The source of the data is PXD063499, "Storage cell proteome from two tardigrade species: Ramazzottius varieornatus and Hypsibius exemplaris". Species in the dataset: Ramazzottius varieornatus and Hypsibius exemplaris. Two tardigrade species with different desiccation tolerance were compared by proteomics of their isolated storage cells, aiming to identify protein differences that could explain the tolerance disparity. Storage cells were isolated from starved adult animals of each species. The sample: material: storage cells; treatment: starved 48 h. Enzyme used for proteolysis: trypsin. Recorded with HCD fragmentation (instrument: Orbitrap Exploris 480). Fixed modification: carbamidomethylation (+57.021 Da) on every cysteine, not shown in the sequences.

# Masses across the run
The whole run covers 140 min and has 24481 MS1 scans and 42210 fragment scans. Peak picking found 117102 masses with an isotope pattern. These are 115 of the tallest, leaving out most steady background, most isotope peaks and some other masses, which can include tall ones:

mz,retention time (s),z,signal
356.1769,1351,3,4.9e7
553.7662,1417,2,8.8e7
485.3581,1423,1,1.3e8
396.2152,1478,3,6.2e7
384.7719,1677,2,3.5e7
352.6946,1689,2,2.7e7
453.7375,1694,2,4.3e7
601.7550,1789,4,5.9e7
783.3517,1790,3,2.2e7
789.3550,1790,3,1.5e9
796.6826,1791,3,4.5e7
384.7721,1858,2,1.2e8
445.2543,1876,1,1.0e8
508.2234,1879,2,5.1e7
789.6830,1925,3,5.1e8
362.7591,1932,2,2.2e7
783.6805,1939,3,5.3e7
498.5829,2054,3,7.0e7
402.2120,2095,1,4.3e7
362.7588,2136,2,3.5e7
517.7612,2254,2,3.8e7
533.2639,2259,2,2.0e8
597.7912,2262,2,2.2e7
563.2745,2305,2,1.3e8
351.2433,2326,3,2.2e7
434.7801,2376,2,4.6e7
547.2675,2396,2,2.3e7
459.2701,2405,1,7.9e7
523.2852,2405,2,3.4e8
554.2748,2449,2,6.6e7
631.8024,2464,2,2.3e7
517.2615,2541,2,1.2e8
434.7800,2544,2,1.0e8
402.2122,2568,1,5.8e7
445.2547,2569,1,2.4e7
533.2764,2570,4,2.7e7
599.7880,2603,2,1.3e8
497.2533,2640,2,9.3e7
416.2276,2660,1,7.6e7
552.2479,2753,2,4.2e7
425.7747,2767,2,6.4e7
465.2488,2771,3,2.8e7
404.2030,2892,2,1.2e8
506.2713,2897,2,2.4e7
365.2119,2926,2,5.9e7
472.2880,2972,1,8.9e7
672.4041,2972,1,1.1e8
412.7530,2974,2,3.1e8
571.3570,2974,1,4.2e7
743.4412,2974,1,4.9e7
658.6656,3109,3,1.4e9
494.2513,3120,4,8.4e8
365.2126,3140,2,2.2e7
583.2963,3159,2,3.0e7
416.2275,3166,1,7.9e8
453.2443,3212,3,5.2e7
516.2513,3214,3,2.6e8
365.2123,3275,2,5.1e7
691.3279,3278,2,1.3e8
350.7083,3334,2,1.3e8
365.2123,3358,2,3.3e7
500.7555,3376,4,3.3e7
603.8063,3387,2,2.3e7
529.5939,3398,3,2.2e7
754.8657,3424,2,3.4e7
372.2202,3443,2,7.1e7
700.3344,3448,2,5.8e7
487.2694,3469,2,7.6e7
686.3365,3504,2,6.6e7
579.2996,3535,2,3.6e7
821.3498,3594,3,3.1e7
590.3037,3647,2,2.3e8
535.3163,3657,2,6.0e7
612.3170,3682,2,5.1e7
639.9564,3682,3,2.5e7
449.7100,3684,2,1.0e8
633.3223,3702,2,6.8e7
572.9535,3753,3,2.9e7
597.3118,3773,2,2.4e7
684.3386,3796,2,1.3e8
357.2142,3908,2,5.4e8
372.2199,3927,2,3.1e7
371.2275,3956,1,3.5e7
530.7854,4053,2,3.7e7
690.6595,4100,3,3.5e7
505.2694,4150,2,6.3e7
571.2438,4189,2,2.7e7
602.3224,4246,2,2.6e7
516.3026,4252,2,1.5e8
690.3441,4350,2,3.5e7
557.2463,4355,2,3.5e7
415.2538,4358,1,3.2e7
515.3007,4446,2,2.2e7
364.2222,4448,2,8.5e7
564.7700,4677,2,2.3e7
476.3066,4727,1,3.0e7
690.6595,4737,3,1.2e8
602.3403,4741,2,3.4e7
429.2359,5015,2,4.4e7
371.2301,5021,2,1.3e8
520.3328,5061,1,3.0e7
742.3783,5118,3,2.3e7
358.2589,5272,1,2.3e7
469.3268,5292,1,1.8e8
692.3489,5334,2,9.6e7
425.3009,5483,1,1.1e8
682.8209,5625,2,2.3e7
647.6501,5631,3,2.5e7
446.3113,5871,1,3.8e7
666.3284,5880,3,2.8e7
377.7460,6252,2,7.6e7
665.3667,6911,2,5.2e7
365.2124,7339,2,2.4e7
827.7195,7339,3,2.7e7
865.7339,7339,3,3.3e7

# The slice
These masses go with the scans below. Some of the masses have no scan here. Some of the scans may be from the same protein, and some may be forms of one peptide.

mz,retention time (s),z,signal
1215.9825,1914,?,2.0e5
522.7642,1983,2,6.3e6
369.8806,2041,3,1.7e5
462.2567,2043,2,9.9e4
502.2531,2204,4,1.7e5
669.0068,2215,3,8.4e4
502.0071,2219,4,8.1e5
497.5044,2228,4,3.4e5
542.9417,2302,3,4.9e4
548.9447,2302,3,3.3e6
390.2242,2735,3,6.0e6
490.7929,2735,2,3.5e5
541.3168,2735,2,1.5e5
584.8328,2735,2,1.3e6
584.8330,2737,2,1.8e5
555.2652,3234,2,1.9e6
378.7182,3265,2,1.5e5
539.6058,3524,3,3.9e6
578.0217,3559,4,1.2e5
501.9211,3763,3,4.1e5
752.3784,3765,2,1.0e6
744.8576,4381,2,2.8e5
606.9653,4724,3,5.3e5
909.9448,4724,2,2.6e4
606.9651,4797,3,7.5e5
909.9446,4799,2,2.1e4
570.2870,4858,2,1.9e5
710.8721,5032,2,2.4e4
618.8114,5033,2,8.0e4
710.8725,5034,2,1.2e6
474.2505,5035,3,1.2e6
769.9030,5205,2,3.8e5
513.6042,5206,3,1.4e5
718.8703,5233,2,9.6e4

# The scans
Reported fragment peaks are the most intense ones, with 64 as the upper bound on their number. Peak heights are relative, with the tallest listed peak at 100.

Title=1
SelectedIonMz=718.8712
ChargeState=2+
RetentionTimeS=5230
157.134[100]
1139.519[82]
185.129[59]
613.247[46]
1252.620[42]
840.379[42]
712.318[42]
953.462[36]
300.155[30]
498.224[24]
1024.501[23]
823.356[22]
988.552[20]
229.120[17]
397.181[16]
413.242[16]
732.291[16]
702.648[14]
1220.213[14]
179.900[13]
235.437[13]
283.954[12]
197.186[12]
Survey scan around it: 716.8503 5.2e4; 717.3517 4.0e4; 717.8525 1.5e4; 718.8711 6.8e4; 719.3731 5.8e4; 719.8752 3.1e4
Peaks accounted for: 397.181 -> y(3) | 498.224 -> y(4) | 613.247 -> y(5) | 712.318 -> y(6) | 840.379 -> y(7) | 953.462 -> y(8) | 1024.501 -> y(9) | 1139.519 -> y(10) | 1252.620 -> y(11) | 185.129 -> b(2) | 413.242 -> b(4) | 823.356 -> y(7)-NH3 | 157.134 -> a(2) | 229.120 -> int. LD | 300.155 -> int. LDA
Hits:
1. AILDALQVDTSM[Dioxidation]K	0.90

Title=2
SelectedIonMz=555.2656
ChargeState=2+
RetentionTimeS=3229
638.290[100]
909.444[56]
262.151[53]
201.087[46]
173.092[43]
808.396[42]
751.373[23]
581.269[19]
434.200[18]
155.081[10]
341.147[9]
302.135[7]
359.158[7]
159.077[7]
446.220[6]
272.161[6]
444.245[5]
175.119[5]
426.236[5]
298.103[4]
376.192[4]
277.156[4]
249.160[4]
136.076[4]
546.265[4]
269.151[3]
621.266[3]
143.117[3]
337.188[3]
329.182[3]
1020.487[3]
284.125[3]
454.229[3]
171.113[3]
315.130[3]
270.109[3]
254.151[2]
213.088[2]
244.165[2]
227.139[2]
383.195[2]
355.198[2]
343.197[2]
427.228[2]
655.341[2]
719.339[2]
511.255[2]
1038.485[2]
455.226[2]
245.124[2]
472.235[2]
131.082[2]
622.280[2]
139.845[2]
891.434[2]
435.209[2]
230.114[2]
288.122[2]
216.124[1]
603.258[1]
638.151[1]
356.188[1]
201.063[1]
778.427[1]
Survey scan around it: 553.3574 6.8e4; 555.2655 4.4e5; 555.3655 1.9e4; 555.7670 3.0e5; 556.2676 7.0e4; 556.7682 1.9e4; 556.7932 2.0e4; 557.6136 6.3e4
Peaks accounted for: 175.119 -> y(1) | 262.151 -> y(2) | 434.200 -> y(4) | 581.269 -> y(5) | 638.290 -> y(6) | 751.373 -> y(7) | 376.192 -> y(7)++ | 808.396 -> y(8) | 909.444 -> y(9) | 455.226 -> y(9)++ | 1038.485 -> y(10) | 201.087 -> b(2) | 302.135 -> b(3) | 359.158 -> b(4) | 245.124 -> y(2)-NH3 | 621.266 -> y(6)-NH3 | 891.434 -> y(9)-H2O | 446.220 -> y(9)-H2O++ | 284.125 -> b(3)-H2O | 341.147 -> b(4)-H2O | 454.229 -> b(5)-H2O | 511.255 -> b(6)-H2O | 173.092 -> a(2) | 546.265 -> prec-H2O++ | 131.082 -> int. TG-CO | 143.117 -> int. GL-CO | 159.077 -> int. TG | 171.113 -> int. GL | 254.151 -> int. TGL-H2O | 272.161 -> int. TGL | 329.182 -> int. TGLG
Hits:
1. AETGLGFGDSR	0.99

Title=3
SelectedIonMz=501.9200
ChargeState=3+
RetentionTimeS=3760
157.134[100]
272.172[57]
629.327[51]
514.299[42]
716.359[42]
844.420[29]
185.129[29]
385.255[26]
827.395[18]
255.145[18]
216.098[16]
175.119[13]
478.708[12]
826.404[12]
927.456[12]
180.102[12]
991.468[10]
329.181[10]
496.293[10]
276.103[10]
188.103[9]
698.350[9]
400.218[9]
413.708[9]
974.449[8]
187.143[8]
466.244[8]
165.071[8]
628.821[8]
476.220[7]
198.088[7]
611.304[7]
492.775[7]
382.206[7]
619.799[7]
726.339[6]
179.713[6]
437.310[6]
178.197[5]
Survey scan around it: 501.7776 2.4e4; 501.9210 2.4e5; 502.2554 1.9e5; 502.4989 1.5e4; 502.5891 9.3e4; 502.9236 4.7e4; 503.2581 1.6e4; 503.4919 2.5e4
Peaks accounted for: 175.119 -> y(1) | 272.172 -> y(2) | 385.255 -> y(3) | 514.299 -> y(4) | 629.327 -> y(5) | 716.359 -> y(6) | 844.420 -> y(7) | 185.129 -> b(2) | 400.218 -> b(4) | 255.145 -> y(2)-NH3 | 496.293 -> y(4)-H2O | 698.350 -> y(6)-H2O | 826.404 -> y(7)-H2O | 827.395 -> y(7)-NH3 | 413.708 -> y(7)-H2O++ | 927.456 -> y(8)-CH4SO | 382.206 -> b(4)-H2O | 157.134 -> a(2) | 188.103 -> int. NT-CO | 198.088 -> int. NT-H2O | 216.098 -> int. NT | 276.103 -> int. M[Oxidation]Q | 329.181 -> int. LNT | 476.220 -> int. NTLM[Oxidation]
Hits:
1. ALNTLM[Oxidation]QSDEIPR	0.99

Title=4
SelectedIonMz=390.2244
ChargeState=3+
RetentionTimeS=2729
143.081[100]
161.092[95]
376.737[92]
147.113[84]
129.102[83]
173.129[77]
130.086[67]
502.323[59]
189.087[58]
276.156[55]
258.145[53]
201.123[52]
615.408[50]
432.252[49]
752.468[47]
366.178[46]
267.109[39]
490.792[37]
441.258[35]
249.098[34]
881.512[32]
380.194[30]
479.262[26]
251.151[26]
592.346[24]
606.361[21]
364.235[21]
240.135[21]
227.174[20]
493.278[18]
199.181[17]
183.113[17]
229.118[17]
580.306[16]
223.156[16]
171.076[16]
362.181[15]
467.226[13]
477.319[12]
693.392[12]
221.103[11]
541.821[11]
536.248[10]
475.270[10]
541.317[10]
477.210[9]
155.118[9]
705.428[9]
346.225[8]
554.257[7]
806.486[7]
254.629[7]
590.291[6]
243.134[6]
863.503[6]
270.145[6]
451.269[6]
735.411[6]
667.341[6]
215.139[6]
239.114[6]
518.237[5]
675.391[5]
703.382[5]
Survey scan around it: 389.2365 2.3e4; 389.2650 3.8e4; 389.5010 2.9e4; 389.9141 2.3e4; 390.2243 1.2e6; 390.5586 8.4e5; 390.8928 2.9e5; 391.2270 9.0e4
Peaks accounted for: 147.113 -> y(1) | 276.156 -> y(2) | 502.323 -> y(4) | 615.408 -> y(5) | 752.468 -> y(6) | 376.737 -> y(6)++ | 881.512 -> y(7) | 441.258 -> y(7)++ | 490.792 -> y(8)++ | 541.317 -> y(9)++ | 189.087 -> b(2) | 554.257 -> b(5) | 667.341 -> b(6) | 129.102 -> y(1)-H2O | 130.086 -> y(1)-NH3 | 258.145 -> y(2)-H2O | 863.503 -> y(7)-H2O | 432.252 -> y(7)-H2O++ | 171.076 -> b(2)-H2O | 270.145 -> b(3)-H2O | 536.248 -> b(5)-H2O | 161.092 -> a(2) | 173.129 -> int. TV-CO | 183.113 -> int. TV-H2O | 199.181 -> int. II-CO | 201.123 -> int. TV | 215.139 -> int. IE-CO | 223.156 -> int. HI-CO | 227.174 -> int. II | 229.118 -> int. VE | 239.114 -> int. EH-CO | 243.134 -> int. IE | 249.098 -> int. EH-H2O | 251.151 -> int. HI | 267.109 -> int. EH | 362.181 -> int. EHI-H2O | 364.235 -> int. HII | 366.178 -> int. VEH | 380.194 -> int. EHI | 467.226 -> int. TVEH | 477.319 -> int. HIII | 479.262 -> int. VEHI | 493.278 -> int. EHII | 541.821 -> y(9)++ isotope
Hits:
1. STVEHIIIEK	0.99

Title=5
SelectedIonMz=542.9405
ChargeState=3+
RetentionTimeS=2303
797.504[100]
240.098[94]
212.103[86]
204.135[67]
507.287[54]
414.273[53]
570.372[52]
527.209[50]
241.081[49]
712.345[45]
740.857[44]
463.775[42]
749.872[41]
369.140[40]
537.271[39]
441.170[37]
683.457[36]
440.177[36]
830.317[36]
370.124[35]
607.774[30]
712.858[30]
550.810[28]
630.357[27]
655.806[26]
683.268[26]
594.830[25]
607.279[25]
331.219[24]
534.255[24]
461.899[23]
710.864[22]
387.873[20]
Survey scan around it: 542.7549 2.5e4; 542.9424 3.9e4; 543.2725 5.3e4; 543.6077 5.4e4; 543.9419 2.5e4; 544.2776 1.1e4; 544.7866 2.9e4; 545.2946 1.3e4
Peaks accounted for: 204.135 -> y(2) | 414.273 -> y(4) | 570.372 -> y(5) | 683.457 -> y(6) | 797.504 -> y(7) | 463.775 -> y(8)++ | 507.287 -> y(9)++ | 550.810 -> y(10)++ | 749.872 -> y(14)++ | 527.209 -> b(5) | 830.317 -> b(8) | 607.279 -> b(11)++ | 655.806 -> b(12)++ | 712.345 -> b(13)++ | 740.857 -> b(14)++ | 240.098 -> b(2)-H2O | 241.081 -> b(2)-NH3 | 369.140 -> b(3)-H2O | 370.124 -> b(3)-NH3 | 440.177 -> b(4)-H2O | 441.170 -> b(4)-NH3 | 683.268 -> b(7)-H2O | 537.271 -> prec-NH3+++
Hits:
1. QEEAS[Dehydrated]SSENLRPLGK	0.75
2. QEEASS[Dehydrated]SENLRPLGK	0.10

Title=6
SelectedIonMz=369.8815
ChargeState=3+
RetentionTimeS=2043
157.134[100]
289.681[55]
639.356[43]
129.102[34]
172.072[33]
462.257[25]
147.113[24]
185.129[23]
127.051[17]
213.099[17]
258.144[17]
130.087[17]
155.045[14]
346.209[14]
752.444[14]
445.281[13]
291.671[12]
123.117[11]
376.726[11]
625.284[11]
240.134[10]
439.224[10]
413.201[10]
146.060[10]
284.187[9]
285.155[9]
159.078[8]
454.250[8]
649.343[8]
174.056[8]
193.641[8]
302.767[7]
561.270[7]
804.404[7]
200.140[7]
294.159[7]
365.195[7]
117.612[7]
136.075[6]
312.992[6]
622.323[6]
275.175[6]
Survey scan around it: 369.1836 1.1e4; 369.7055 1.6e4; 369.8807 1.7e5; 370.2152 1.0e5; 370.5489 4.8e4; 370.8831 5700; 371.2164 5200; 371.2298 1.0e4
Peaks accounted for: 147.113 -> y(1) | 275.175 -> y(2) | 346.209 -> y(3) | 445.281 -> y(4) | 291.671 -> y(5)++ | 639.356 -> y(6) | 752.444 -> y(7) | 376.726 -> y(7)++ | 462.257 -> y(9)++ | 185.129 -> b(2) | 129.102 -> y(1)-H2O | 130.087 -> y(1)-NH3 | 258.144 -> y(2)-NH3 | 157.134 -> a(2) | 172.072 -> int. GN | 285.155 -> int. LGN | 294.159 -> int. GHV | 365.195 -> int. GHVA
Hits:
1. ALGNLGHVAQK	0.99

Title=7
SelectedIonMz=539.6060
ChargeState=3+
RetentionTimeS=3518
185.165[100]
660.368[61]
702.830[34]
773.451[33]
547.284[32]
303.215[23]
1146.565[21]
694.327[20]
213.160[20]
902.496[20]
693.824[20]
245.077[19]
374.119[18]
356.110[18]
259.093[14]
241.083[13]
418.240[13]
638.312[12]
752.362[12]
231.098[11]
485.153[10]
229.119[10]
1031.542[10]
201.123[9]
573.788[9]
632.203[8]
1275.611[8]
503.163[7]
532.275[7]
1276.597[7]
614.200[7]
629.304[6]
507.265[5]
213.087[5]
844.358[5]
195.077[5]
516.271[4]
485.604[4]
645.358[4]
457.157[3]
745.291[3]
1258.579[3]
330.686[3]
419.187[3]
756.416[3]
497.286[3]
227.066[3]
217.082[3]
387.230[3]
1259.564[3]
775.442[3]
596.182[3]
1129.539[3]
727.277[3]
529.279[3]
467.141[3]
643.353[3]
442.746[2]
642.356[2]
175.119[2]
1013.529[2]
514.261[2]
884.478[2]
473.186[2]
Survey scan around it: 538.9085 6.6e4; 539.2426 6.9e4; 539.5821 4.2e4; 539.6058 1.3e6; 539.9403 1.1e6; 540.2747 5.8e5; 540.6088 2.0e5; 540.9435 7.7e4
Peaks accounted for: 303.215 -> y(2) | 418.240 -> y(3) | 547.284 -> y(4) | 660.368 -> y(5) | 330.686 -> y(5)++ | 773.451 -> y(6) | 387.230 -> y(6)++ | 902.496 -> y(7) | 1031.542 -> y(8) | 516.271 -> y(8)++ | 1146.565 -> y(9) | 573.788 -> y(9)++ | 1275.611 -> y(10) | 638.312 -> y(10)++ | 702.830 -> y(11)++ | 752.362 -> y(12)++ | 213.160 -> b(2) | 844.358 -> b(7) | 529.279 -> y(4)-H2O | 642.356 -> y(5)-H2O | 884.478 -> y(7)-H2O | 442.746 -> y(7)-H2O++ | 1013.529 -> y(8)-H2O | 507.265 -> y(8)-H2O++ | 1129.539 -> y(9)-NH3 | 1258.579 -> y(10)-NH3 | 629.304 -> y(10)-H2O++ | 693.824 -> y(11)-H2O++ | 185.165 -> a(2) | 201.123 -> int. VE-CO | 217.082 -> int. ED-CO | 227.066 -> int. ED-H2O | 229.119 -> int. VE | 231.098 -> int. EE-CO | 241.083 -> int. EE-H2O | 245.077 -> int. ED | 259.093 -> int. EE | 356.110 -> int. EED-H2O | 374.119 -> int. EED | 473.186 -> int. VEED | 503.163 -> int. EEDE | 514.261 -> int. LEDR | 694.327 -> y(11)-H2O++ isotope
Hits:
1. LVEEDEEILEDRK	0.99

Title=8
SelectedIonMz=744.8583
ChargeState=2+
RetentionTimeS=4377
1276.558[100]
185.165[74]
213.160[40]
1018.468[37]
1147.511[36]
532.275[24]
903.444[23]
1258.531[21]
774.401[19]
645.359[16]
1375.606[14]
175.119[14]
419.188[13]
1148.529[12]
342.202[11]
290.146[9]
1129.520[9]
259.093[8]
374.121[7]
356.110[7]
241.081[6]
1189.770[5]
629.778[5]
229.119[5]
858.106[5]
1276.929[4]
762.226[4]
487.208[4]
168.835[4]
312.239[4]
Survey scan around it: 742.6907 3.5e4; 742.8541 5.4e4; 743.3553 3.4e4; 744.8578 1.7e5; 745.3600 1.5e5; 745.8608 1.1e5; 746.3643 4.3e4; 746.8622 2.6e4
Compared with scan 7, the neutral mass is about 128.09 Da lighter. Recurring here: that scan's b(2). Moved by the same mass: scan 7's y(2) to 175.119 (y(1) here), y(3) to 290.146 (y(2) here), y(4) to 419.188 (y(3) here), y(5) to 532.275 (y(4) here), y(6) to 645.359 (y(5) here).
Peaks accounted for: 175.119 -> y(1) | 290.146 -> y(2) | 419.188 -> y(3) | 532.275 -> y(4) | 645.359 -> y(5) | 774.401 -> y(6) | 903.444 -> y(7) | 1018.468 -> y(8) | 1147.511 -> y(9) | 1276.558 -> y(10) | 213.160 -> b(2) | 342.202 -> b(3) | 629.778 -> y(10)-H2O++ | 185.165 -> a(2) | 229.119 -> int. VE | 241.081 -> int. EE-H2O | 259.093 -> int. EE | 356.110 -> int. EED-H2O | 374.121 -> int. EED
Hits:
1. LVEEDEEILEDR	0.99

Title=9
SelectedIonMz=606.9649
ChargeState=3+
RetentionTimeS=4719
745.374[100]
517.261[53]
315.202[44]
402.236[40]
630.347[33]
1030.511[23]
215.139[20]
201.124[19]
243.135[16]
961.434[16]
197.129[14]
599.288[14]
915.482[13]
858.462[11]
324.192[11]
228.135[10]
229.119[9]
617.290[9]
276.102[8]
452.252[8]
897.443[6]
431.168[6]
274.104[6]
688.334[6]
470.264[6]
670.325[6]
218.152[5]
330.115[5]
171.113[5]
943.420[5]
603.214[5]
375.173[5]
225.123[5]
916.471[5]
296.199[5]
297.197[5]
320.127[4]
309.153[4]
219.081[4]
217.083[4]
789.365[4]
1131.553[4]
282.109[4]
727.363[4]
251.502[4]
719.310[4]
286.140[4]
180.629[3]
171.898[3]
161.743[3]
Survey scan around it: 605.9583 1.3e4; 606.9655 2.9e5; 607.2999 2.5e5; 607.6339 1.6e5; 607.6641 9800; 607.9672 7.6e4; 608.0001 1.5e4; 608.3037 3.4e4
Peaks accounted for: 218.152 -> y(2) | 315.202 -> y(3) | 402.236 -> y(4) | 517.261 -> y(5) | 630.347 -> y(6) | 745.374 -> y(7) | 858.462 -> y(8) | 915.482 -> y(9) | 1030.511 -> y(10) | 1131.553 -> y(11) | 243.135 -> b(2) | 470.264 -> b(4) | 617.290 -> b(5) | 688.334 -> b(6) | 961.434 -> b(9) | 201.124 -> y(2)-NH3 | 727.363 -> y(7)-H2O | 225.123 -> b(2)-H2O | 324.192 -> b(3)-H2O | 452.252 -> b(4)-H2O | 599.288 -> b(5)-H2O | 670.325 -> b(6)-H2O | 943.420 -> b(9)-H2O | 215.139 -> a(2) | 171.113 -> int. GL | 217.083 -> int. TD | 219.081 -> int. M[Oxidation]A | 228.135 -> int. VQ | 229.119 -> int. LD | 274.104 -> int. TDG | 276.102 -> int. QM[Oxidation] | 286.140 -> int. DGL | 320.127 -> int. M[Oxidation]AT | 375.173 -> int. VQM[Oxidation]
Hits:
1. ELVQM[Oxidation]ATDGLDIDSPAK	0.99

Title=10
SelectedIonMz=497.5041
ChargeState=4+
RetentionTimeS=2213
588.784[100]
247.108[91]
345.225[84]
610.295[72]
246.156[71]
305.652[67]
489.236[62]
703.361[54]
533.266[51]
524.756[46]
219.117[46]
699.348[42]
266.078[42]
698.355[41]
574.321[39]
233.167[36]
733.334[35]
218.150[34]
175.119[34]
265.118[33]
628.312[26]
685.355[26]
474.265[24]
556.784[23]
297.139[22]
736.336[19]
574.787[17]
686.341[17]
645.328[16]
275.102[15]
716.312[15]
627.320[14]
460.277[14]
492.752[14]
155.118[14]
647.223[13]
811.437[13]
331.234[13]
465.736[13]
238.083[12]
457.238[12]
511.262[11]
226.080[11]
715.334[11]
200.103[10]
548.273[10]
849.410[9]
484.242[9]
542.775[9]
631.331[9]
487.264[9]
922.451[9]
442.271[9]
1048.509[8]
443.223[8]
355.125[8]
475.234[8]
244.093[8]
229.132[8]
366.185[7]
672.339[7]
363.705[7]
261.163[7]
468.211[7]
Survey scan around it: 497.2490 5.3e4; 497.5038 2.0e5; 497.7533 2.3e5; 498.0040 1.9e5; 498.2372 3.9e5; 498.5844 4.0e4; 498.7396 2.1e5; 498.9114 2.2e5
Peaks accounted for: 175.119 -> y(1) | 246.156 -> y(2) | 345.225 -> y(3) | 627.320 -> y(6) | 698.355 -> y(7) | 811.437 -> y(8) | 247.108 -> b(2) | 849.410 -> b(7) | 489.236 -> b(8)++ | 1048.509 -> b(9) | 524.756 -> b(9)++ | 588.784 -> b(10)++ | 645.328 -> b(11)++ | 511.262 -> b(14)+++ | 548.273 -> b(15)+++ | 229.132 -> y(2)-NH3 | 610.295 -> y(6)-NH3 | 305.652 -> y(6)-NH3++ | 672.339 -> b(12)-NH3++ | 219.117 -> a(2) | 200.103 -> int. QA
Hits:
1. M[Oxidation]VSQHHIQAQIANGE[Dehydrated]VAR	0.65

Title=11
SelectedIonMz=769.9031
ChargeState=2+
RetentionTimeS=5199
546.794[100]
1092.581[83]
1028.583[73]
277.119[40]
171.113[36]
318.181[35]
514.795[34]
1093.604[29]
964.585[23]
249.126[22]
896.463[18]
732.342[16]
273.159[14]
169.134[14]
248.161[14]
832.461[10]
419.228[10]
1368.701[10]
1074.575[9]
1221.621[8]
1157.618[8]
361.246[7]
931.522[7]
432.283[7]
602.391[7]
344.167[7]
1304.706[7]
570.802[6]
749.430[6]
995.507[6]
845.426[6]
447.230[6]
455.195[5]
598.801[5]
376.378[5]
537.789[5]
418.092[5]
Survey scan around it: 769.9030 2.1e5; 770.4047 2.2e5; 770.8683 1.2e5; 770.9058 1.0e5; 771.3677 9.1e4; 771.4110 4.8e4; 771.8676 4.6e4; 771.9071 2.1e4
Peaks accounted for: 248.161 -> y(2) | 361.246 -> y(3) | 432.283 -> y(4) | 602.391 -> y(6) | 749.430 -> y(7) | 896.463 -> y(8) | 1092.581 -> y(10) | 546.794 -> y(10)++ | 1221.621 -> y(11) | 1368.701 -> y(12) | 171.113 -> b(2) | 318.181 -> b(3) | 447.230 -> b(4) | 832.461 -> y(8)-CH4SO | 1028.583 -> y(10)-CH4SO | 1074.575 -> y(10)-H2O | 514.795 -> y(10)-CH4SO++ | 537.789 -> y(10)-H2O++ | 419.228 -> a(4) | 249.126 -> int. FE-CO | 277.119 -> int. FE | 344.167 -> int. PVM[Oxidation]
Hits:
1. AVFEPVM[Oxidation]M[Oxidation]GLALTK	0.99

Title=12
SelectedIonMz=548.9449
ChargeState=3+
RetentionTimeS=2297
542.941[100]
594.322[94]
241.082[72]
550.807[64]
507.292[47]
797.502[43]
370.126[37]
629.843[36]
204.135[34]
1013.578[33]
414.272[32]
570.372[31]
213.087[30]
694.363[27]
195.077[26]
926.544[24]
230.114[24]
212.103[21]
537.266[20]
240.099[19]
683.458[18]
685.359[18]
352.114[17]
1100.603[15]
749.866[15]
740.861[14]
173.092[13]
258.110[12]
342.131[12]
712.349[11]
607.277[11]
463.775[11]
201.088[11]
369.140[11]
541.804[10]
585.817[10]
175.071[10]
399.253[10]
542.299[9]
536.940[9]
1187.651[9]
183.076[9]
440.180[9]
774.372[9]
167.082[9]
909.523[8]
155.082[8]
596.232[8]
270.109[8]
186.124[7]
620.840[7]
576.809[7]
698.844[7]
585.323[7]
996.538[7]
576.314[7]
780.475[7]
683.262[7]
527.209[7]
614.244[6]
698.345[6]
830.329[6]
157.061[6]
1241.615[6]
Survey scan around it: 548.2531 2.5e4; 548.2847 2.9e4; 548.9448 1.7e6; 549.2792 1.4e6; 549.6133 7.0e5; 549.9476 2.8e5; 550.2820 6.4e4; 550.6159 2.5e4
Peaks accounted for: 204.135 -> y(2) | 414.272 -> y(4) | 570.372 -> y(5) | 683.458 -> y(6) | 797.502 -> y(7) | 399.253 -> y(7)++ | 926.544 -> y(8) | 463.775 -> y(8)++ | 1013.578 -> y(9) | 507.292 -> y(9)++ | 1100.603 -> y(10) | 550.807 -> y(10)++ | 1187.651 -> y(11) | 594.322 -> y(11)++ | 629.843 -> y(12)++ | 694.363 -> y(13)++ | 258.110 -> b(2) | 749.866 -> b(14)++ | 186.124 -> y(2)-H2O | 780.475 -> y(7)-NH3 | 909.523 -> y(8)-NH3 | 541.804 -> y(10)-H2O++ | 542.299 -> y(10)-NH3++ | 585.323 -> y(11)-H2O++ | 620.840 -> y(12)-H2O++ | 685.359 -> y(13)-H2O++ | 240.099 -> b(2)-H2O | 241.082 -> b(2)-NH3 | 369.140 -> b(3)-H2O | 370.126 -> b(3)-NH3 | 440.180 -> b(4)-H2O | 527.209 -> b(5)-H2O | 614.244 -> b(6)-H2O | 607.277 -> b(11)-H2O++ | 712.349 -> b(13)-H2O++ | 740.861 -> b(14)-H2O++ | 230.114 -> a(2) | 542.941 -> prec-H2O+++ | 157.061 -> int. SS-H2O | 173.092 -> int. EA-CO | 175.071 -> int. SS | 183.076 -> int. EA-H2O | 201.088 -> int. EA
Hits:
1. QEEASSSENLRPLGK	0.99

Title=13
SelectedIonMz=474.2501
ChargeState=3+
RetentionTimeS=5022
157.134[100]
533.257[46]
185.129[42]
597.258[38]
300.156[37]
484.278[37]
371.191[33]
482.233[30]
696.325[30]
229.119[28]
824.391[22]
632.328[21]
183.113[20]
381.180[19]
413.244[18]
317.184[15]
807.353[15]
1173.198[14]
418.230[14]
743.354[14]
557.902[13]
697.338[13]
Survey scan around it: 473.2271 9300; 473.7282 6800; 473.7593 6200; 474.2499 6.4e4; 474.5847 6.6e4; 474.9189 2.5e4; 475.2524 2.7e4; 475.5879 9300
Against scan 1, this peptide measures about 16.00 Da lighter. Shared peaks include scan 1's b(2) and b(4). Moved by the same mass: scan 1's y(3) to 381.180, y(4) to 482.233, y(5) to 597.258, y(6) to 696.325, y(7) to 824.391.
Peaks accounted for: 381.180 -> y(3) | 482.233 -> y(4) | 597.258 -> y(5) | 696.325 -> y(6) | 824.391 -> y(7) | 185.129 -> b(2) | 413.244 -> b(4) | 484.278 -> b(5) | 317.184 -> y(3)-CH4SO | 418.230 -> y(4)-CH4SO | 533.257 -> y(5)-CH4SO | 632.328 -> y(6)-CH4SO | 807.353 -> y(7)-NH3 | 157.134 -> a(2) | 229.119 -> int. LD | 300.156 -> int. LDA
Hits:
1. AILDALQVDTSM[Oxidation]K	0.99

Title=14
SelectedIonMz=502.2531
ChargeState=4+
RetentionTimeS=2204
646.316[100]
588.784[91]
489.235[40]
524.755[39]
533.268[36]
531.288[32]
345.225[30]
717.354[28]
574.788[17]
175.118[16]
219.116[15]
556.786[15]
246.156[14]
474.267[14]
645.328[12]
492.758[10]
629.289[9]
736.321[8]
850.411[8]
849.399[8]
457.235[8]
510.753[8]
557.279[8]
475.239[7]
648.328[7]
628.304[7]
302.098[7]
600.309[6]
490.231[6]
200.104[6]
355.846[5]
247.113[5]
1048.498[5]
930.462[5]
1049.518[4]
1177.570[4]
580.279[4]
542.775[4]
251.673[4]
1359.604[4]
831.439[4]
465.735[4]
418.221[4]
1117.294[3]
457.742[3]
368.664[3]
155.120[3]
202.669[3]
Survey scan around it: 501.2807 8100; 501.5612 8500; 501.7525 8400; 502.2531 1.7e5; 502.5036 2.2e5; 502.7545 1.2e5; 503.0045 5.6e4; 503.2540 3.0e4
Peaks accounted for: 175.118 -> y(1) | 246.156 -> y(2) | 345.225 -> y(3) | 474.267 -> y(4) | 531.288 -> y(5) | 646.316 -> y(6) | 717.354 -> y(7) | 247.113 -> b(2) | 736.321 -> b(6) | 368.664 -> b(6)++ | 849.399 -> b(7) | 489.235 -> b(8)++ | 1048.498 -> b(9) | 524.755 -> b(9)++ | 588.784 -> b(10)++ | 645.328 -> b(11)++ | 628.304 -> y(6)-H2O | 629.289 -> y(6)-NH3 | 219.116 -> a(2) | 200.104 -> int. QA | 302.098 -> int. N[Deamidated]GE
Hits:
1. M[Oxidation]VSQHHIQAQIAN[Deamidated]GEVAR	0.90

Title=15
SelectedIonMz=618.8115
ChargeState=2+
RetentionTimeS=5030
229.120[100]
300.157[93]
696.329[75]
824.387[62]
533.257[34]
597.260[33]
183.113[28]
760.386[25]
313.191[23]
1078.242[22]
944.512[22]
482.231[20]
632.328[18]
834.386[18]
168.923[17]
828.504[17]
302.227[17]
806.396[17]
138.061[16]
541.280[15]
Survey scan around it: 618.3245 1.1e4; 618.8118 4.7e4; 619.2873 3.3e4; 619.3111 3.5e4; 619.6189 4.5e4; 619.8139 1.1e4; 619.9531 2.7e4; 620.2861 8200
Compared with scan 13, this peptide measures about 184.12 Da lighter. Recurring here: that scan's y(4), y(5), y(6) and y(7). Moved by the same mass: that scan's b(4) to 229.120 (b(2) here), b(5) to 300.157 (b(3) here).
Peaks accounted for: 482.231 -> y(4) | 597.260 -> y(5) | 696.329 -> y(6) | 824.387 -> y(7) | 229.120 -> b(2) | 300.157 -> b(3) | 533.257 -> y(5)-CH4SO | 632.328 -> y(6)-CH4SO | 760.386 -> y(7)-CH4SO | 944.512 -> y(9)-CH4SO | 313.191 -> int. ALQ
Hits:
1. LDALQVDTSM[Oxidation]K	0.99

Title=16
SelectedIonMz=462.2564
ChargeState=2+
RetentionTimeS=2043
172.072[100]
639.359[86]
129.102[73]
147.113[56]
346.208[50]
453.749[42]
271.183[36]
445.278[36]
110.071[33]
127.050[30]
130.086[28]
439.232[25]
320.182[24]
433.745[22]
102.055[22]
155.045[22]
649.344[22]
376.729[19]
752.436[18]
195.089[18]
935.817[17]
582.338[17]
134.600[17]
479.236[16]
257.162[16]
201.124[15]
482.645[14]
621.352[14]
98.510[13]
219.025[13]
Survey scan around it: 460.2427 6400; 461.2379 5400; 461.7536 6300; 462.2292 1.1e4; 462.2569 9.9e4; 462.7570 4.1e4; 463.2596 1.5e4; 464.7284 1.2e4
Against scan 6, this peptide measures about 184.12 Da lighter. The two peak together, so the shorter may have broken off the longer in the ion source. The peaks in common include scan 6's y(1), y(3), y(4), y(6), y(7) and y(7)++.
Peaks accounted for: 147.113 -> y(1) | 346.208 -> y(3) | 445.278 -> y(4) | 582.338 -> y(5) | 639.359 -> y(6) | 320.182 -> y(6)++ | 752.436 -> y(7) | 376.729 -> y(7)++ | 433.745 -> y(8)++ | 172.072 -> b(2) | 479.236 -> b(5) | 649.344 -> b(7) | 129.102 -> y(1)-H2O | 130.086 -> y(1)-NH3 | 155.045 -> b(2)-NH3 | 257.162 -> a(3) | 621.352 -> a(7) | 453.749 -> prec-NH3++ | 195.089 -> int. GH | 110.071 -> immonium H
Hits:
1. GNLGHVAQK	0.99

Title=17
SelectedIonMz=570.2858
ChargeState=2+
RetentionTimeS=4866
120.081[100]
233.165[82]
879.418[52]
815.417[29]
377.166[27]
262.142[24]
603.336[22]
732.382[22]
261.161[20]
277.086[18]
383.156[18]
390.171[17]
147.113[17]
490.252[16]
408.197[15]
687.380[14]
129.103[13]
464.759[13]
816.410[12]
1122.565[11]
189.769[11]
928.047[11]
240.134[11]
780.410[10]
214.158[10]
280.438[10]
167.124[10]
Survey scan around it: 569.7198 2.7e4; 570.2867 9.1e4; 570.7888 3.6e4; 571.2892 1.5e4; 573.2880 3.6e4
Peaks accounted for: 147.113 -> y(1) | 262.142 -> y(2) | 377.166 -> y(3) | 490.252 -> y(4) | 603.336 -> y(5) | 732.382 -> y(6) | 879.418 -> y(7) | 261.161 -> b(2) | 408.197 -> b(3) | 129.103 -> y(1)-H2O | 815.417 -> y(7)-CH4SO | 233.165 -> a(2) | 277.086 -> int. M[Oxidation]E | 390.171 -> int. LM[Oxidation]E | 120.081 -> immonium F
Hits:
1. FLM[Oxidation]ELIDDK	0.99

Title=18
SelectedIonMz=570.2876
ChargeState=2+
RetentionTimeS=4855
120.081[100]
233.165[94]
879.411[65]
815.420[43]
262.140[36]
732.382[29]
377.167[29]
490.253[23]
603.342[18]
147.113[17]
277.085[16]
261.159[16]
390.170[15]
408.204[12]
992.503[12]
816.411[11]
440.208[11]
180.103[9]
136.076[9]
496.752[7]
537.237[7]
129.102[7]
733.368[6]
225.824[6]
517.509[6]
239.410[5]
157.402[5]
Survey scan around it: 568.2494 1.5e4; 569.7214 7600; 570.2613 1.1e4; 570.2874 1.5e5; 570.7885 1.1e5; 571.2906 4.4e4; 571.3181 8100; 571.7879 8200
The same precursor as scan 17 and at about the same time. Shared peaks include scan 17's b(2), y(1), y(2), y(3), y(4), y(5), y(6) and y(7).
Peaks accounted for: 147.113 -> y(1) | 262.140 -> y(2) | 377.167 -> y(3) | 490.253 -> y(4) | 603.342 -> y(5) | 732.382 -> y(6) | 879.411 -> y(7) | 440.208 -> y(7)++ | 992.503 -> y(8) | 496.752 -> y(8)++ | 261.159 -> b(2) | 537.237 -> b(4) | 129.102 -> y(1)-H2O | 815.420 -> y(7)-CH4SO | 233.165 -> a(2) | 277.085 -> int. M[Oxidation]E | 390.170 -> int. LM[Oxidation]E | 120.081 -> immonium F
Hits:
1. FLM[Oxidation]ELIDDK	0.99

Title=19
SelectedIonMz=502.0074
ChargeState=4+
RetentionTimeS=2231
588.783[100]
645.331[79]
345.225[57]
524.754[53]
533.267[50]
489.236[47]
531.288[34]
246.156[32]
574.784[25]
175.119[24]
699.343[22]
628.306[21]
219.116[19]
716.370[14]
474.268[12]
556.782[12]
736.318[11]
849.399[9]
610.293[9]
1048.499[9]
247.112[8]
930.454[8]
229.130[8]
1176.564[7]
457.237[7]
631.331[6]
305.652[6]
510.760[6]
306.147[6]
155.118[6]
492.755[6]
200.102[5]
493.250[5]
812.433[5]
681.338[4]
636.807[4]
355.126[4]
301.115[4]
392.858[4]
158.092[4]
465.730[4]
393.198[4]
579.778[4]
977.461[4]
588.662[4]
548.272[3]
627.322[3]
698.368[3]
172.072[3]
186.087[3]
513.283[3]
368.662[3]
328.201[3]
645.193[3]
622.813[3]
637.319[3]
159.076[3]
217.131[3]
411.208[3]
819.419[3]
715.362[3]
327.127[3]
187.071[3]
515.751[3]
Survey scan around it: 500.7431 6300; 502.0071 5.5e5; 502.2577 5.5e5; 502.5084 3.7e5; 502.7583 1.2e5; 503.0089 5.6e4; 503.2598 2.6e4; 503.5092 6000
Against scan 14, the neutral mass is about 0.98 Da lighter. The peaks in common include scan 14's b(9), b(9)++, b(10)++, y(1), y(2), y(3), y(4) and y(5). Moved by the same mass: scan 14's y(6) to 645.331, y(7) to 716.370.
Peaks accounted for: 175.119 -> y(1) | 246.156 -> y(2) | 345.225 -> y(3) | 474.268 -> y(4) | 531.288 -> y(5) | 645.331 -> y(6) | 716.370 -> y(7) | 247.112 -> b(2) | 736.318 -> b(6) | 368.662 -> b(6)++ | 849.399 -> b(7) | 977.461 -> b(8) | 489.236 -> b(8)++ | 1048.499 -> b(9) | 524.754 -> b(9)++ | 1176.564 -> b(10) | 588.783 -> b(10)++ | 392.858 -> b(10)+++ | 158.092 -> y(1)-NH3 | 229.130 -> y(2)-NH3 | 328.201 -> y(3)-NH3 | 457.237 -> y(4)-NH3 | 513.283 -> y(5)-H2O | 627.322 -> y(6)-H2O | 628.306 -> y(6)-NH3 | 699.343 -> y(7)-NH3 | 812.433 -> y(8)-NH3 | 515.751 -> b(9)-H2O++ | 579.778 -> b(10)-H2O++ | 636.807 -> b(11)-NH3++ | 219.116 -> a(2) | 306.147 -> a(3) | 159.076 -> int. GE-CO | 172.072 -> int. NG | 186.087 -> int. AN | 187.071 -> int. GE | 200.102 -> int. QA | 301.115 -> int. NGE
Hits:
1. M[Oxidation]VSQHHIQAQIANGEVAR	0.99

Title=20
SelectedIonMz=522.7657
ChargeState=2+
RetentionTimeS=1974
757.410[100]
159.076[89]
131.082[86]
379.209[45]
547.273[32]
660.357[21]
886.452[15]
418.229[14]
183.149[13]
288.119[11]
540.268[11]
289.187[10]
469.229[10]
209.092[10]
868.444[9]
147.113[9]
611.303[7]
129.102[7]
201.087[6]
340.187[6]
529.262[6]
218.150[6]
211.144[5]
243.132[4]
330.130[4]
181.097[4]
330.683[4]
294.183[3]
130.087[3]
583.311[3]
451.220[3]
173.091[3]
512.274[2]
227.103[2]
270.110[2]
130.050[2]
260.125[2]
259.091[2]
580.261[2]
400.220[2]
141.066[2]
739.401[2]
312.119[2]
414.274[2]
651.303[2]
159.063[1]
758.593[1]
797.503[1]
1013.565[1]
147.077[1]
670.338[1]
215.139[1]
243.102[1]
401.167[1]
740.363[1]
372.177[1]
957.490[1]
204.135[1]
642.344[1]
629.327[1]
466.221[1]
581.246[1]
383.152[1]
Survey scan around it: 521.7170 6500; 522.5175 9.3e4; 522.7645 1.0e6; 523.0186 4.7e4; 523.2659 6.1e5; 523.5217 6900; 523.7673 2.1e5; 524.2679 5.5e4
Peaks accounted for: 147.113 -> y(1) | 218.150 -> y(2) | 289.187 -> y(3) | 418.229 -> y(4) | 547.273 -> y(5) | 660.357 -> y(6) | 330.683 -> y(6)++ | 757.410 -> y(7) | 379.209 -> y(7)++ | 886.452 -> y(8) | 957.490 -> y(9) | 159.076 -> b(2) | 288.119 -> b(3) | 129.102 -> y(1)-H2O | 130.087 -> y(1)-NH3 | 400.220 -> y(4)-H2O | 529.262 -> y(5)-H2O | 642.344 -> y(6)-H2O | 739.401 -> y(7)-H2O | 868.444 -> y(8)-H2O | 141.066 -> b(2)-H2O | 270.110 -> b(3)-H2O | 131.082 -> a(2) | 260.125 -> a(3) | 173.091 -> int. AE-CO | 183.149 -> int. PI-CO | 201.087 -> int. AE | 209.092 -> int. EP-H2O | 211.144 -> int. PI | 215.139 -> int. IE-CO | 227.103 -> int. EP | 243.132 -> int. IE | 259.091 -> int. EE | 312.119 -> int. EEA-H2O | 330.130 -> int. EEA | 340.187 -> int. EPI | 372.177 -> int. IEE | 401.167 -> int. EEAA | 469.229 -> int. EPIE | 540.268 -> int. PIEEA | 611.303 -> int. PIEEAA
Hits:
1. SAEPIEEAAK	0.99

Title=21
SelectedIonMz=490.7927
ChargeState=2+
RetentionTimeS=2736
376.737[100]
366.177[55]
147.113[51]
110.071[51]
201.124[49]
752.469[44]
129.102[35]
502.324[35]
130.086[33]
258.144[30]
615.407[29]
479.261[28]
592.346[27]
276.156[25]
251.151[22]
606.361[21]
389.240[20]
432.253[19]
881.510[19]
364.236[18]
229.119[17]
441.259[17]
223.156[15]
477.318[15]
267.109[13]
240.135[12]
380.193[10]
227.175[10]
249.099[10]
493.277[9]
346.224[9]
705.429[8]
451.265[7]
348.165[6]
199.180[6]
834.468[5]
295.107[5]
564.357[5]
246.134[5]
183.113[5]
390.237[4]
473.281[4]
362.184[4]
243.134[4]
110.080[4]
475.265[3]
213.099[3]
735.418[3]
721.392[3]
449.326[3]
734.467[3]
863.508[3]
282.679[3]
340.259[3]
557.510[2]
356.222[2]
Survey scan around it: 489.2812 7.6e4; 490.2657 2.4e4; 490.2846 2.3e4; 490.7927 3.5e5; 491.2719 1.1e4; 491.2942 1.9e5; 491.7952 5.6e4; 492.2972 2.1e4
Compared with scan 4, the neutral mass is about 188.08 Da lighter. The two peak together, so the shorter may have broken off the longer in the ion source. Recurring here: scan 4's y(1), y(2), y(4), y(5), y(6), y(6)++, y(7) and y(7)++. Moved by the same mass: scan 4's b(5) to 366.177 (b(3) here), b(6) to 479.261 (b(4) here).
Peaks accounted for: 147.113 -> y(1) | 276.156 -> y(2) | 389.240 -> y(3) | 502.324 -> y(4) | 615.407 -> y(5) | 752.469 -> y(6) | 376.737 -> y(6)++ | 881.510 -> y(7) | 441.259 -> y(7)++ | 229.119 -> b(2) | 366.177 -> b(3) | 479.261 -> b(4) | 240.135 -> b(4)++ | 592.346 -> b(5) | 705.429 -> b(6) | 834.468 -> b(7) | 129.102 -> y(1)-H2O | 130.086 -> y(1)-NH3 | 258.144 -> y(2)-H2O | 432.253 -> y(7)-H2O++ | 348.165 -> b(3)-H2O | 201.124 -> a(2) | 451.265 -> a(4) | 199.180 -> int. II-CO | 223.156 -> int. HI-CO | 227.175 -> int. II | 243.134 -> int. IE | 249.099 -> int. EH-H2O | 251.151 -> int. HI | 267.109 -> int. EH | 340.259 -> int. III | 362.184 -> int. EHI-H2O | 364.236 -> int. HII | 380.193 -> int. EHI | 477.318 -> int. HIII | 493.277 -> int. EHII | 110.071 -> immonium H
Hits:
1. VEHIIIEK	0.99

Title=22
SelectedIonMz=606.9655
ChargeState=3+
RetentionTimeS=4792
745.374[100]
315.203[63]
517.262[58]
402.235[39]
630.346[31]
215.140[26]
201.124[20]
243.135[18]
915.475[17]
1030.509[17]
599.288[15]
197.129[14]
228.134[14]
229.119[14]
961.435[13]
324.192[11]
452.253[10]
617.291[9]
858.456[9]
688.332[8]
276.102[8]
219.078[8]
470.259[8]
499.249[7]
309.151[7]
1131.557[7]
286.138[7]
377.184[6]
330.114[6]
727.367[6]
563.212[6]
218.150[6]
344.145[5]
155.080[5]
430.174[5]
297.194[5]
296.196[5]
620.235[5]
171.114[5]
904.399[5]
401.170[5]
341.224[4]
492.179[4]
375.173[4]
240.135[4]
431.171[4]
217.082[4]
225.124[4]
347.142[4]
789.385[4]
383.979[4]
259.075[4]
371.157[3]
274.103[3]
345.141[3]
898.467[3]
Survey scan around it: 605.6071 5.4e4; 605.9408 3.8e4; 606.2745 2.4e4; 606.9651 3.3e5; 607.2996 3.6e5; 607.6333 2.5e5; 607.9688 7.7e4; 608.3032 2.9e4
The same precursor as scan 9. Recurring here: scan 9's y(4), y(5), y(6), y(7), y(8), y(9), y(10) and y(11).
Peaks accounted for: 218.150 -> y(2) | 315.203 -> y(3) | 402.235 -> y(4) | 517.262 -> y(5) | 630.346 -> y(6) | 745.374 -> y(7) | 858.456 -> y(8) | 915.475 -> y(9) | 1030.509 -> y(10) | 1131.557 -> y(11) | 243.135 -> b(2) | 470.259 -> b(4) | 617.291 -> b(5) | 688.332 -> b(6) | 789.385 -> b(7) | 904.399 -> b(8) | 961.435 -> b(9) | 201.124 -> y(2)-NH3 | 297.194 -> y(3)-H2O | 499.249 -> y(5)-H2O | 727.367 -> y(7)-H2O | 898.467 -> y(9)-NH3 | 225.124 -> b(2)-H2O | 324.192 -> b(3)-H2O | 452.253 -> b(4)-H2O | 599.288 -> b(5)-H2O | 215.140 -> a(2) | 171.114 -> int. GL | 217.082 -> int. TD | 219.078 -> int. M[Oxidation]A | 228.134 -> int. VQ | 229.119 -> int. LD | 274.103 -> int. TDG | 276.102 -> int. QM[Oxidation] | 286.138 -> int. DGL | 344.145 -> int. DID | 345.141 -> int. ATDG | 371.157 -> int. DSPA | 375.173 -> int. VQM[Oxidation] | 401.170 -> int. DGLD
Hits:
1. ELVQM[Oxidation]ATDGLDIDSPAK	0.99

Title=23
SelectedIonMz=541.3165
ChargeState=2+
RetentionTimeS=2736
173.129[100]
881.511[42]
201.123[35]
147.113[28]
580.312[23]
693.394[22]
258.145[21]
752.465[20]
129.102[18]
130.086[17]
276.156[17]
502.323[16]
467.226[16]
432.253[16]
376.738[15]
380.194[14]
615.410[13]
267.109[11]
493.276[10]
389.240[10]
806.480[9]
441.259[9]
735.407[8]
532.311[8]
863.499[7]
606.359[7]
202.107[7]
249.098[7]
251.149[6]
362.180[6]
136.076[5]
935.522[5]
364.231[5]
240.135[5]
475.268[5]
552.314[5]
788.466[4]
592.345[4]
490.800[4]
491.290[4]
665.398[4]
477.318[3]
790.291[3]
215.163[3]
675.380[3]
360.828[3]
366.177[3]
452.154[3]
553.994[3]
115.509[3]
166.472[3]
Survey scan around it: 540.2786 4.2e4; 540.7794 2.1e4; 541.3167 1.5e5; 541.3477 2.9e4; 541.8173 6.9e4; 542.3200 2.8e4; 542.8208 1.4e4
Relative to scan 4, this peptide measures about 87.03 Da lighter. The two peak together, so the shorter may have broken off the longer in the ion source. Shared peaks include scan 4's y(1), y(2), y(4), y(5), y(6), y(6)++, y(7) and y(7)++. Moved by the same mass: that scan's b(5) to 467.226 (b(4) here), b(6) to 580.312 (b(5) here).
Peaks accounted for: 147.113 -> y(1) | 276.156 -> y(2) | 389.240 -> y(3) | 502.323 -> y(4) | 615.410 -> y(5) | 752.465 -> y(6) | 376.738 -> y(6)++ | 881.511 -> y(7) | 441.259 -> y(7)++ | 201.123 -> b(2) | 467.226 -> b(4) | 580.312 -> b(5) | 693.394 -> b(6) | 806.480 -> b(7) | 935.522 -> b(8) | 129.102 -> y(1)-H2O | 130.086 -> y(1)-NH3 | 258.145 -> y(2)-H2O | 863.499 -> y(7)-H2O | 432.253 -> y(7)-H2O++ | 675.380 -> b(6)-H2O | 788.466 -> b(7)-H2O | 173.129 -> a(2) | 552.314 -> a(5) | 665.398 -> a(6) | 532.311 -> prec-H2O++ | 249.098 -> int. EH-H2O | 251.149 -> int. HI | 267.109 -> int. EH | 362.180 -> int. EHI-H2O | 366.177 -> int. VEH | 380.194 -> int. EHI | 477.318 -> int. HIII | 493.276 -> int. EHII
Hits:
1. TVEHIIIEK	0.99

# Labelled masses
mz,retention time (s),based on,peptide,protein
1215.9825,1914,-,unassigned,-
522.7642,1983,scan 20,SAEPIEEAAK,Apolipoprotein B-100 (A0A1W0XEP6)
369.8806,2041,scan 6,ALGNLGHVAQK,Apolipoprotein B-100 (A0A1W0XEP6)
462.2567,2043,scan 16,GNLGHVAQK,Apolipoprotein B-100 (A0A1W0XEP6)
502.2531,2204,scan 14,M[Oxidation]VSQHHIQAQIAN[Deamidated]GEVAR,Apolipoprotein B-100 (A0A1W0XEP6)
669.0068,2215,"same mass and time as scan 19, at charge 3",M[Oxidation]VSQHHIQAQIANGEVAR,Apolipoprotein B-100 (A0A1W0XEP6)
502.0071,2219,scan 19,M[Oxidation]VSQHHIQAQIANGEVAR,Apolipoprotein B-100 (A0A1W0XEP6)
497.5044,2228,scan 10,M[Oxidation]VSQHHIQAQIANGE[Dehydrated]VAR (uncertain),"Apolipoprotein B-100 (A0A1W0XEP6), if the peptide is right"
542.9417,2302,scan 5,QEEAS[Dehydrated]SSENLRPLGK (site uncertain),Apolipoprotein B-100 (A0A1W0XEP6)
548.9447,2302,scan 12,QEEASSSENLRPLGK,Apolipoprotein B-100 (A0A1W0XEP6)
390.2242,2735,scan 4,STVEHIIIEK,Apolipoprotein B-100 (A0A1W0XEP6)
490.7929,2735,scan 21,VEHIIIEK,Apolipoprotein B-100 (A0A1W0XEP6)
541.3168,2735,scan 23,TVEHIIIEK,Apolipoprotein B-100 (A0A1W0XEP6)
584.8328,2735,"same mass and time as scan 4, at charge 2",STVEHIIIEK,Apolipoprotein B-100 (A0A1W0XEP6)
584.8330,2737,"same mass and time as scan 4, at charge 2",STVEHIIIEK,Apolipoprotein B-100 (A0A1W0XEP6)
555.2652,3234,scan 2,AETGLGFGDSR,Apolipoprotein B-100 (A0A1W0XEP6)
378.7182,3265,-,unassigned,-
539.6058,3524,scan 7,LVEEDEEILEDRK,Apolipoprotein B-100 (A0A1W0XEP6)
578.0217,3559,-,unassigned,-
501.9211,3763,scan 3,ALNTLM[Oxidation]QSDEIPR,Apolipoprotein B-100 (A0A1W0XEP6)
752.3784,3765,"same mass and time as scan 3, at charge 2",ALNTLM[Oxidation]QSDEIPR,Apolipoprotein B-100 (A0A1W0XEP6)
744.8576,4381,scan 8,LVEEDEEILEDR,Apolipoprotein B-100 (A0A1W0XEP6)
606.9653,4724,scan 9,ELVQM[Oxidation]ATDGLDIDSPAK,Apolipoprotein B-100 (A0A1W0XEP6)
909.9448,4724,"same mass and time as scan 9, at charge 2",ELVQM[Oxidation]ATDGLDIDSPAK,Apolipoprotein B-100 (A0A1W0XEP6)
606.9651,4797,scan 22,ELVQM[Oxidation]ATDGLDIDSPAK,Apolipoprotein B-100 (A0A1W0XEP6)
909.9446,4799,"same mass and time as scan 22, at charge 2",ELVQM[Oxidation]ATDGLDIDSPAK,Apolipoprotein B-100 (A0A1W0XEP6)
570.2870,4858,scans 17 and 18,FLM[Oxidation]ELIDDK,Apolipoprotein B-100 (A0A1W0XEP6)
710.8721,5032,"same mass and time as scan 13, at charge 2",AILDALQVDTSM[Oxidation]K,Apolipoprotein B-100 (A0A1W0XEP6)
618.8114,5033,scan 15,LDALQVDTSM[Oxidation]K,Apolipoprotein B-100 (A0A1W0XEP6)
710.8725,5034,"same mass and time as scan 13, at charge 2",AILDALQVDTSM[Oxidation]K,Apolipoprotein B-100 (A0A1W0XEP6)
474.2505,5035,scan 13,AILDALQVDTSM[Oxidation]K,Apolipoprotein B-100 (A0A1W0XEP6)
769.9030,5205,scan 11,AVFEPVM[Oxidation]M[Oxidation]GLALTK,Apolipoprotein B-100 (A0A1W0XEP6)
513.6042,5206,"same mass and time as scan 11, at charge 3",AVFEPVM[Oxidation]M[Oxidation]GLALTK,Apolipoprotein B-100 (A0A1W0XEP6)
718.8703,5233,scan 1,AILDALQVDTSM[Dioxidation]K,Apolipoprotein B-100 (A0A1W0XEP6)

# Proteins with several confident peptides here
- Scans 1, 2, 3, 4, 5, 6, 7, 8, 9, 11, 12, 13, 14, 15, 16, 17, 18, 19, 20, 21, 22 and 23: 17 peptides of Apolipoprotein B-100 (BV898_00099, A0A1W0XEP6). These scans cover residues 34-48, 70-80, 158-175, 192-204, 230-239, 365-381, 432-458, 491-522 and 547-557 of its 3079 residues. Scan 10 may belong here too.